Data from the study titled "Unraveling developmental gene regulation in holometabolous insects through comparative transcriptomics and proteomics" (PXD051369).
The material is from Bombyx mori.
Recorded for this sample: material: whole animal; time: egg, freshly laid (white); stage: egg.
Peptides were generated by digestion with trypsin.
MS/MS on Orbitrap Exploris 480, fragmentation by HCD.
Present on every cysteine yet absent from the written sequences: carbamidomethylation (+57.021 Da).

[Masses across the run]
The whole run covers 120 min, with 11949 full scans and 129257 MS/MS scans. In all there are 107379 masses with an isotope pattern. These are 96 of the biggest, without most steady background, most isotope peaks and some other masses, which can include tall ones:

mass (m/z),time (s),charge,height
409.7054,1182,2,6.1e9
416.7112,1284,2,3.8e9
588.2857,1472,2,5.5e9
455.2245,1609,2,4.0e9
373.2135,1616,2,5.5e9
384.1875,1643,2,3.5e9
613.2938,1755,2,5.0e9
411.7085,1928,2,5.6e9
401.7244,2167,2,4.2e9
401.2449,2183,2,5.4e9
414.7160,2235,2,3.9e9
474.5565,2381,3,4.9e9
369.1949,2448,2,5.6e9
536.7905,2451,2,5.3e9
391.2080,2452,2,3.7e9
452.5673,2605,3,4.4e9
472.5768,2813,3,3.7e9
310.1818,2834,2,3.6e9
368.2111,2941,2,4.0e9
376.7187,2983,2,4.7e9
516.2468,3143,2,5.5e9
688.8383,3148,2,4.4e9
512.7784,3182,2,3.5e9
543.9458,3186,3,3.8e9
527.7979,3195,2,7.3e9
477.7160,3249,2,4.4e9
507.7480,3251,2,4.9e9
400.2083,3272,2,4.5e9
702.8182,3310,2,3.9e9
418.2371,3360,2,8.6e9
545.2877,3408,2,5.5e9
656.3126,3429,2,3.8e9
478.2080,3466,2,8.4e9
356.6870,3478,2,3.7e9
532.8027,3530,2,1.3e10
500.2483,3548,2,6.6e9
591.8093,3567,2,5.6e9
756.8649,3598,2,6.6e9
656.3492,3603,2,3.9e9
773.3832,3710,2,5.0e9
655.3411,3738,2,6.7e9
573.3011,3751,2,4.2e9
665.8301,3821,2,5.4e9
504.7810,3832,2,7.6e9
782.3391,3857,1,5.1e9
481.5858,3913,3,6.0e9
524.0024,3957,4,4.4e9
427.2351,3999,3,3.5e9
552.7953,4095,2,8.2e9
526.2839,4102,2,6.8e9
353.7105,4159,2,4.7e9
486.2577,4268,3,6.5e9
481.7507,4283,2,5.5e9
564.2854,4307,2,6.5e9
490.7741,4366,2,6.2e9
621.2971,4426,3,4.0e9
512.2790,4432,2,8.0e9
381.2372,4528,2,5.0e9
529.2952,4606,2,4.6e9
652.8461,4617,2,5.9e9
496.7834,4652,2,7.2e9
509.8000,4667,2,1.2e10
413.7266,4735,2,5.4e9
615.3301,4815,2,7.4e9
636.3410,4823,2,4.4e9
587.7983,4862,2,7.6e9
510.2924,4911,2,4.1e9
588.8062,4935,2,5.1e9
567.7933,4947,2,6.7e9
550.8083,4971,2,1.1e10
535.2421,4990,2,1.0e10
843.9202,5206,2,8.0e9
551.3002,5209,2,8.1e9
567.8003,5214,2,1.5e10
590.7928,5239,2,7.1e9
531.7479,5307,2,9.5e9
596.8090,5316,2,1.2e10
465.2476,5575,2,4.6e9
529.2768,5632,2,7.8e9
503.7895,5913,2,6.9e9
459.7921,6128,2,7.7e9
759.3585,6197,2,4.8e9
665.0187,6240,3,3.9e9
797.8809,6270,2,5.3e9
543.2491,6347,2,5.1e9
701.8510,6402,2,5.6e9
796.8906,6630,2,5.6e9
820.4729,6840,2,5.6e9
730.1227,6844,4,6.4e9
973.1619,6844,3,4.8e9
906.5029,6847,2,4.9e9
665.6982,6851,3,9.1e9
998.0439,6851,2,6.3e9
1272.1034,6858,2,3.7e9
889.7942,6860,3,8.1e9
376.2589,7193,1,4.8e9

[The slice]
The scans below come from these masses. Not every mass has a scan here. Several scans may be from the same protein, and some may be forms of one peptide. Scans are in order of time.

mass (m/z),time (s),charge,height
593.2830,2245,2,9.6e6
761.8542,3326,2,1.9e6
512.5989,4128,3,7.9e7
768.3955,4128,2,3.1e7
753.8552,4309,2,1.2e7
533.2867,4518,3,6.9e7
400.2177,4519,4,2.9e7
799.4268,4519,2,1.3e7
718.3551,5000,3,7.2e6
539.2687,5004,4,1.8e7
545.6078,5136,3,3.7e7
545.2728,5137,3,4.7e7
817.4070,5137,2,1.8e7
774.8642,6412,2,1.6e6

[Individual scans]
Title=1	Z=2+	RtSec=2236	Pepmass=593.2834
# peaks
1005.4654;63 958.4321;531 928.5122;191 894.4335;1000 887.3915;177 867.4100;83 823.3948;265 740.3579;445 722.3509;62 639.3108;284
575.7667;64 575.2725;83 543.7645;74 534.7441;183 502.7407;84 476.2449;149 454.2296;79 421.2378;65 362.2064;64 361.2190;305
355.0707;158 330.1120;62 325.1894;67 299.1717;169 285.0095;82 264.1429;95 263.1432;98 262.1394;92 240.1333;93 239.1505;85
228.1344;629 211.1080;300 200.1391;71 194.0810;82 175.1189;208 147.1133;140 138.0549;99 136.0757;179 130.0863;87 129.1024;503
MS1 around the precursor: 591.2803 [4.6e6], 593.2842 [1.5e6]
Potential peptides:
#1 VQAM[Oxidation]TYDSVR (99%)
Peaks accounted for: 894.4335 y8-CH4SO | 228.1344 b2 | 958.4321 y8 | 740.3579 y6 | 361.2190 y3 | 211.1080 b2-NH3 | 639.3108 y5 | 823.3948 y7-CH4SO | 175.1189 y1 | 534.7441 y9-H2O²⁺ | 136.0757 Y immonium | 887.3915 y7 | 299.1717 b3 | 476.2449 y4 | 200.1391 a2 | 722.3509 y6-H2O

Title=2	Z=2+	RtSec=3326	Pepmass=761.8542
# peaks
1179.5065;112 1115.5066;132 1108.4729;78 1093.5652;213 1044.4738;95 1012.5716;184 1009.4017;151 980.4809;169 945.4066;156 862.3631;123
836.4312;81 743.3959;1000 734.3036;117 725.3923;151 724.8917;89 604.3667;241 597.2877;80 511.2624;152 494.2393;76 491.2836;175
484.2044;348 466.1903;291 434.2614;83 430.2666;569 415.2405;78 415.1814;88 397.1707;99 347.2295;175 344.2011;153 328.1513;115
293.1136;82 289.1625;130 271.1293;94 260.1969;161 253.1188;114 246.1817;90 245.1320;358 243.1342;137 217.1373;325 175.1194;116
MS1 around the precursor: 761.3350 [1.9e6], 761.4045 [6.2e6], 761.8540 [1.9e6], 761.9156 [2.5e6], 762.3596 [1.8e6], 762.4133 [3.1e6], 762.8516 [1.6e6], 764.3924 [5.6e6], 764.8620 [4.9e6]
Potential peptides:
#1 MLVAVM[Oxidation]QTDNDNR (99%)
Peaks accounted for: 245.1320 b2 | 217.1373 a2 | 945.4066 y8-CH4SO | 344.2011 b3 | 1009.4017 y8 | 1115.5066 y10-CH4SO | 289.1625 y2 | 862.3631 y7 | 734.3036 y6 | 175.1194 y1 | 1179.5065 y10 | 1044.4738 y9-CH4SO | 1108.4729 y9 | 415.2405 b4

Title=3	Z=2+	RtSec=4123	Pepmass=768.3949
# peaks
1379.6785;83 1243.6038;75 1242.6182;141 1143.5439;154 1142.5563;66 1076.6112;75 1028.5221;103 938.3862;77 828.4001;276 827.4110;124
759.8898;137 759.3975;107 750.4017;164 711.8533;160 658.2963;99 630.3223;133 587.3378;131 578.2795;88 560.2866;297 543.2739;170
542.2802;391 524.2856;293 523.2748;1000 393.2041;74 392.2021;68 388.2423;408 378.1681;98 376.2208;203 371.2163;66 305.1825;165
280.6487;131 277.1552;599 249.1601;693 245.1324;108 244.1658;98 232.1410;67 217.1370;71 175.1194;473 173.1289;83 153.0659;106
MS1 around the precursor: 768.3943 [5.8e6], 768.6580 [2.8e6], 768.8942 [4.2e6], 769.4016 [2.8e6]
Potential peptides:
#1 IYVDSIGLDGDGRR (99%)
Peaks accounted for: 523.2748 y10²⁺ | 249.1601 a2 | 277.1552 b2 | 175.1194 y1 | 388.2423 y3 | 542.2802 y5-H2O | 560.2866 y5 | 828.4001 y8-NH3 | 376.2208 b3 | 711.8533 y13²⁺ | 1143.5439 y11-NH3 | 1242.6182 y12-NH3 | 759.8898 precursor-NH3²⁺ | 630.3223 y12²⁺ | 827.4110 y8-H2O | 759.3975 precursor-H2O²⁺ | 1028.5221 y10-NH3 | 658.2963 y6-NH3 | 378.1681 internal-YVD | 578.2795 b5 | 1142.5563 y11-H2O | 371.2163 y3-NH3

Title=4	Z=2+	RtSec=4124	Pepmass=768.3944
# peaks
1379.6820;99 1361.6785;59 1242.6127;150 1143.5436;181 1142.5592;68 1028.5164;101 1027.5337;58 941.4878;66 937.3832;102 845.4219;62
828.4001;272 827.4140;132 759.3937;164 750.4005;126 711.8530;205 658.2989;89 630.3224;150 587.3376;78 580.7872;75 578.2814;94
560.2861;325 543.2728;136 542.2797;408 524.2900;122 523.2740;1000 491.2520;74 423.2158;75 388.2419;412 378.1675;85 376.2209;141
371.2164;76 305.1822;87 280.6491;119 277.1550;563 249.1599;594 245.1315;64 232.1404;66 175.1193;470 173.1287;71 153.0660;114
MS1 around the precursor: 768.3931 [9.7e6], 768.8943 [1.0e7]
Same precursor as scan 3 and at about the same time. Recurring here: that scan's b3, b5, y1, y3, y5, y10²⁺, y12²⁺ and y13²⁺.
Potential peptides:
#1 IYVDSIGLDGDGRR (99%)
Peaks accounted for: 523.2740 y10²⁺ | 249.1599 a2 | 277.1550 b2 | 175.1193 y1 | 388.2419 y3 | 542.2797 y5-H2O | 560.2861 y5 | 828.4001 y8-NH3 | 711.8530 y13²⁺ | 1143.5436 y11-NH3 | 759.3937 precursor-H2O²⁺ | 630.3224 y12²⁺ | 1242.6127 y12-NH3 | 376.2209 b3 | 827.4140 y8-H2O | 1028.5164 y10-NH3 | 578.2814 b5 | 378.1675 internal-YVD | 371.2164 y3-NH3 | 580.7872 y11²⁺ | 423.2158 y8²⁺ | 491.2520 b4 | 1142.5592 y11-H2O | 941.4878 y9-NH3 | 845.4219 y8 | 1361.6785 b13 | 1027.5337 y10-H2O

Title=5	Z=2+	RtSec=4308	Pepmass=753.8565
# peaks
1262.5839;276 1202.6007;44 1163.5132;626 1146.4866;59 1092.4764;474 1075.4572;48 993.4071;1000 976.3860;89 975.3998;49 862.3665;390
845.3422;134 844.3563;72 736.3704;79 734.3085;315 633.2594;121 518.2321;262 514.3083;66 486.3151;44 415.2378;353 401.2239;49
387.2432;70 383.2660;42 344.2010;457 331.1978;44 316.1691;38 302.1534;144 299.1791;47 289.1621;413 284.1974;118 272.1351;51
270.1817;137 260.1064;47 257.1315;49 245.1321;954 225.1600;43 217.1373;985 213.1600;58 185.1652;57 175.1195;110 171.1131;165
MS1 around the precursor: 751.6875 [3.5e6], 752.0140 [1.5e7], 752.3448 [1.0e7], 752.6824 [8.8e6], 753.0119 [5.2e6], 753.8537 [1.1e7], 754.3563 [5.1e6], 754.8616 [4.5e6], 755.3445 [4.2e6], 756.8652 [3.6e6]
Relative to scan 2, this peptide measures about 16.00 Da lighter. Recurring here: scan 2's b2, b3, b4, y1, y2, y6 and y7. Moved by the same mass: scan 2's y8 to 993.4071, y9 to 1092.4764, y10 to 1163.5132.
Potential peptides:
#1 MLVAVMQTDNDNR (99%)
Peaks accounted for: 993.4071 y8 | 217.1373 a2 | 245.1321 b2 | 1163.5132 y10 | 1092.4764 y9 | 344.2010 b3 | 289.1621 y2 | 862.3665 y7 | 415.2378 b4 | 734.3085 y6 | 1262.5839 y11 | 518.2321 y4 | 171.1131 internal-VA | 302.1534 internal-AVM | 270.1817 internal-VAV | 845.3422 y7-NH3 | 633.2594 y5 | 284.1974 internal-LVA | 175.1195 y1 | 976.3860 y8-NH3 | 844.3563 y7-H2O | 387.2432 a4 | 514.3083 b5 | 1146.4866 y10-NH3 | 213.1600 internal-LV | 185.1652 internal-LV-CO | 272.1351 y2-NH3 | 975.3998 y8-H2O | 401.2239 internal-VAVM | 1075.4572 y9-NH3 | 260.1064 internal-MQ | 486.3151 a5 | 383.2660 internal-LVAV

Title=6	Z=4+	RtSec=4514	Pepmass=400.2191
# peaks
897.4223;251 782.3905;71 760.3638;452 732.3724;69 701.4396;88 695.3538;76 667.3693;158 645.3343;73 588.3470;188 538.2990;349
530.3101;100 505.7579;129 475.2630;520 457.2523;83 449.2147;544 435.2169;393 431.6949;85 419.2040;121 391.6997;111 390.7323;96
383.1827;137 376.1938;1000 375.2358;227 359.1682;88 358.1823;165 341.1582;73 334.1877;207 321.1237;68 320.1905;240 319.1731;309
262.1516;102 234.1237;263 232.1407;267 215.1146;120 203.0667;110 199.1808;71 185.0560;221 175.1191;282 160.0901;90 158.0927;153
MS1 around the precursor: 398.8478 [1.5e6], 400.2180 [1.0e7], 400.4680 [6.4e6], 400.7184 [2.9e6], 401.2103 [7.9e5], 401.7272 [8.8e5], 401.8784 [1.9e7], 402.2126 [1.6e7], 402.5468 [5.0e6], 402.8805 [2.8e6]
Potential peptides:
#1 DDYRPLHLIVGSGR (90%)
Peaks accounted for: 376.1938 y4 | 449.2147 b7²⁺ | 475.2630 y5 | 760.3638 b6 | 319.1731 y3 | 175.1191 y1 | 232.1407 y2 | 897.4223 b7 | 588.3470 y6 | 358.1823 y4-H2O | 158.0927 y1-NH3 | 505.7579 b8²⁺ | 215.1146 y2-NH3 | 203.0667 a2 | 530.3101 internal-YRPL | 160.0901 y3²⁺ | 359.1682 y4-NH3 | 457.2523 y5-H2O | 732.3724 a6

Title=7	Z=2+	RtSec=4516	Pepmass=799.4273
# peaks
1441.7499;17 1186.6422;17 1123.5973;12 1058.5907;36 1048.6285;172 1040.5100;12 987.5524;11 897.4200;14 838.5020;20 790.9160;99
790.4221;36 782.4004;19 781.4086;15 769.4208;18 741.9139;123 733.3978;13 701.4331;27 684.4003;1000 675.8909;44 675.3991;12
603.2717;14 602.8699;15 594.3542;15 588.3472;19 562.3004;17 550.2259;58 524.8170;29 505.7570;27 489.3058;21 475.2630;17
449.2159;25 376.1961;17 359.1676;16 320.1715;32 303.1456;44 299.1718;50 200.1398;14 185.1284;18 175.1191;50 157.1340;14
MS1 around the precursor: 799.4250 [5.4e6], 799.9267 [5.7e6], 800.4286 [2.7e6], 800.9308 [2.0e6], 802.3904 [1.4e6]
Same neutral mass as scan 6, in a different charge state and at about the same time. Shared peaks include that scan's b7, b7²⁺, b8²⁺, y1, y4, y5 and y6.
Potential peptides:
#1 DDYRPLHLIVGSGR (99%)
Peaks accounted for: 684.4003 y12²⁺ | 1048.6285 y10 | 741.9139 y13²⁺ | 790.9160 precursor-NH3²⁺ | 550.2259 b4 | 175.1191 y1 | 675.8909 y12-NH3²⁺ | 790.4221 precursor-H2O²⁺ | 320.1715 internal-YR | 524.8170 y10²⁺ | 505.7570 b8²⁺ | 701.4331 y7 | 449.2159 b7²⁺ | 588.3472 y6 | 376.1961 y4 | 475.2630 y5 | 562.3004 b9²⁺ | 359.1676 y4-NH3 | 602.8699 y11²⁺ | 594.3542 y11-NH3²⁺ | 897.4200 b7 | 733.3978 y13-NH3²⁺ | 1123.5973 b9 | 675.3991 y12-H2O²⁺

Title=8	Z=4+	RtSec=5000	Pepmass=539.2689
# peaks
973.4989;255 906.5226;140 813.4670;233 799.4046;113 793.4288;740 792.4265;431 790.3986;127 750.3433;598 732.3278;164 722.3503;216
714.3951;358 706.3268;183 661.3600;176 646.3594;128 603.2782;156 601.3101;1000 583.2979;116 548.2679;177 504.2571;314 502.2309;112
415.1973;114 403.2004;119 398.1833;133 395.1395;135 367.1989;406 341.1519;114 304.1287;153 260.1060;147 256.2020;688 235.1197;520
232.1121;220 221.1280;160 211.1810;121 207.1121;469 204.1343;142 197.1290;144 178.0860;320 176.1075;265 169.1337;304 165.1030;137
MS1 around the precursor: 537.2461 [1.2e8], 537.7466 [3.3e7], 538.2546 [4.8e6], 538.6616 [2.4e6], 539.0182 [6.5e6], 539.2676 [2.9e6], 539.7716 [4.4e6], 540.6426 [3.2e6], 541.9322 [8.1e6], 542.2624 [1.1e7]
Potential peptides:
#1 FTDRETPVSFCVLPHYGK picked at isotope +1 (99%)
Peaks accounted for: 601.3101 y5 | 750.3433 b6 | 367.1989 y3 | 714.3951 y6 | 504.2571 y4 | 973.4989 y8 | 813.4670 y7 | 722.3503 a6 | 732.3278 b6-H2O | 221.1280 a2 | 204.1343 y2 | 395.1395 internal-SFC | 398.1833 internal-PHY | 403.2004 y10³⁺ | 415.1973 b7-H2O²⁺

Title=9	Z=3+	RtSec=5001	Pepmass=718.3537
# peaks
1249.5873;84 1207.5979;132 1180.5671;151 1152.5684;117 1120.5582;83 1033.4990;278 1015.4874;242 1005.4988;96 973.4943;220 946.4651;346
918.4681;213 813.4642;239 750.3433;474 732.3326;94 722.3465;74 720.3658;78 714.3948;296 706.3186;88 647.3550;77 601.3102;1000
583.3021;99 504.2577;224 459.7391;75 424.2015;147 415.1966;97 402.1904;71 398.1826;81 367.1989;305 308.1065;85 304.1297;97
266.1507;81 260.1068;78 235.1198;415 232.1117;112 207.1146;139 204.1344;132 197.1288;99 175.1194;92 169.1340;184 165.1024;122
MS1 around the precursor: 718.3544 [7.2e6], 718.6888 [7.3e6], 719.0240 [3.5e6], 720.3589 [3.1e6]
Potential peptides:
#1 FTDRETPVSFCVLPHYGK (99%)
Peaks accounted for: 601.3102 y5 | 750.3433 b6 | 235.1198 internal-PH | 946.4651 b8 | 367.1989 y3 | 714.3948 y6 | 1033.4990 b9 | 1015.4874 b9-H2O | 813.4642 y7 | 504.2577 y4 | 973.4943 y8 | 918.4681 a8 | 169.1340 internal-PV-CO | 1180.5671 b10 | 424.2015 b7²⁺ | 204.1344 y2 | 1207.5979 y10 | 1152.5684 a10 | 232.1117 internal-CV-CO | 197.1288 internal-PV | 415.1966 b7-H2O²⁺ | 1005.4988 a9 | 732.3326 b6-H2O | 308.1065 internal-FC | 1120.5582 y9 | 398.1826 internal-PHY | 260.1068 internal-CV | 722.3465 a6

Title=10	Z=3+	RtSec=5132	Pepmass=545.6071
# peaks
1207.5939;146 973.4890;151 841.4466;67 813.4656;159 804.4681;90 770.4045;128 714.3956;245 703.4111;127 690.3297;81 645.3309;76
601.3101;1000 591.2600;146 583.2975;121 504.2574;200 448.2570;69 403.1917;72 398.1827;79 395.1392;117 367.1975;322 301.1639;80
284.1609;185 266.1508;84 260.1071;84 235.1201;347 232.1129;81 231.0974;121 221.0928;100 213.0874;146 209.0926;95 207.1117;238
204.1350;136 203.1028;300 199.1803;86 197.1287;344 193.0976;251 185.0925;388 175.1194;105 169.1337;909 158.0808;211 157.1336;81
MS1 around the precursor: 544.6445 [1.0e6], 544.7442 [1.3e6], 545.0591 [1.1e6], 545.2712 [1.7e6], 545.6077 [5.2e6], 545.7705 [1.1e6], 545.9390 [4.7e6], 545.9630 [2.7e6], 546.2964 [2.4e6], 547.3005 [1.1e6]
Potential peptides:
#1 ETPVSFCVLPHYGK picked at isotope +1 (99%)
Peaks accounted for: 601.3101 y5 | 367.1975 y3 | 203.1028 a2 | 714.3956 y6 | 504.2574 y4 | 284.1609 internal-PVS | 813.4656 y7 | 973.4890 y8 | 591.2600 internal-PVSFC | 1207.5939 y10 | 213.0874 b2-H2O | 204.1350 y2 | 231.0974 b2 | 395.1392 internal-SFC | 266.1508 internal-PVS-H2O | 690.3297 internal-PVSFCV | 398.1827 internal-PHY

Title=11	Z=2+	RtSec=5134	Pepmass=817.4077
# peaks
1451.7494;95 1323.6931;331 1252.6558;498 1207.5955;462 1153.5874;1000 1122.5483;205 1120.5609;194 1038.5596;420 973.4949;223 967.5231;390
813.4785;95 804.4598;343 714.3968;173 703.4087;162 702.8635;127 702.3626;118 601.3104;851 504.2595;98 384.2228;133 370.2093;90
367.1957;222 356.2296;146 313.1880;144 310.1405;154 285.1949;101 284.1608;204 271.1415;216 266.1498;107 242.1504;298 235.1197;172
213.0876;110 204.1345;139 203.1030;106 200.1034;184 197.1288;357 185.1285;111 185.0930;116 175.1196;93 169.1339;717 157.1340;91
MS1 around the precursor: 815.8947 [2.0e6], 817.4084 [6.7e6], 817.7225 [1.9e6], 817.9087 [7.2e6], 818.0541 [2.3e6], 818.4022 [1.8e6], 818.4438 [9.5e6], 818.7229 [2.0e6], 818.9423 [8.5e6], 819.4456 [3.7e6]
Compared with scan 9, the neutral mass is about 519.24 Da lighter. Recurring here: that scan's y2, y3, y4, y5, y6, y8, y9 and y10.
Potential peptides:
#1 ETPVSFCVLPHYGK (99%)
Peaks accounted for: 601.3104 y5 | 1207.5955 y10 | 973.4949 y8 | 367.1957 y3 | 284.1608 internal-PVS | 1120.5609 y9 | 714.3968 y6 | 310.1405 b3-H2O | 204.1345 y2 | 702.8635 y12²⁺+i | 702.3626 y12²⁺ | 213.0876 b2-H2O | 266.1498 internal-PVS-H2O | 203.1030 a2 | 504.2595 y4

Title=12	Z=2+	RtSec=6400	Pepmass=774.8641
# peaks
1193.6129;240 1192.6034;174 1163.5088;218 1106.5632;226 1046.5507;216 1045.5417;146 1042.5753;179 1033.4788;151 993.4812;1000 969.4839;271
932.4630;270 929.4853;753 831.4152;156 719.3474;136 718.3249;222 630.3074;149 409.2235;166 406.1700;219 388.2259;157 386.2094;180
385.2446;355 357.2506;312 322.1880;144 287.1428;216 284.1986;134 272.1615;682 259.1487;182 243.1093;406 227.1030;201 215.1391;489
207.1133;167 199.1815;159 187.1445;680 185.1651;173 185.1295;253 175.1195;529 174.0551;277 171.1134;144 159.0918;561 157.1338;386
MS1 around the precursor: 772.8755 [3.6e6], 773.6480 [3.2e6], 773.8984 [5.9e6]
Potential peptides: no reliable match

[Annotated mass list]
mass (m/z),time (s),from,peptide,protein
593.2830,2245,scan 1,VQAM[Oxidation]TYDSVR,EGF-like domain-containing protein (A0A8R2R6E2)
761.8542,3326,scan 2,MLVAVM[Oxidation]QTDNDNR,EGF-like domain-containing protein (A0A8R2R6E2)
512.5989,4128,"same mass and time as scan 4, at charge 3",IYVDSIGLDGDGRR,EGF-like domain-containing protein (A0A8R2R6E2)
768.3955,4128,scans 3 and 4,IYVDSIGLDGDGRR,EGF-like domain-containing protein (A0A8R2R6E2)
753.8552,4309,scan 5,MLVAVMQTDNDNR,EGF-like domain-containing protein (A0A8R2R6E2)
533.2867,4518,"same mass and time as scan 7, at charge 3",DDYRPLHLIVGSGR,EGF-like domain-containing protein (A0A8R2R6E2)
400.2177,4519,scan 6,DDYRPLHLIVGSGR,EGF-like domain-containing protein (A0A8R2R6E2)
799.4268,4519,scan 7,DDYRPLHLIVGSGR,EGF-like domain-containing protein (A0A8R2R6E2)
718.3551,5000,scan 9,FTDRETPVSFCVLPHYGK,EGF-like domain-containing protein (A0A8R2R6E2)
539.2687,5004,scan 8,FTDRETPVSFCVLPHYGK picked at isotope +1,EGF-like domain-containing protein (A0A8R2R6E2)
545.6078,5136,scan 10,ETPVSFCVLPHYGK picked at isotope +1,EGF-like domain-containing protein (A0A8R2R6E2)
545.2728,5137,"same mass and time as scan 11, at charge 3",ETPVSFCVLPHYGK,EGF-like domain-containing protein (A0A8R2R6E2)
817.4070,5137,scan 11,ETPVSFCVLPHYGK,EGF-like domain-containing protein (A0A8R2R6E2)
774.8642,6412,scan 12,unlabelled,-

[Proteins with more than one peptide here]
- Scans 1, 2, 3, 4, 5, 6, 7, 8, 9, 10 and 11: 6 peptides of EGF-like domain-containing protein (692651, A0A8R2R6E2). These scans cover residues 603-616, 641-650 and 725-769 of its 2208 residues.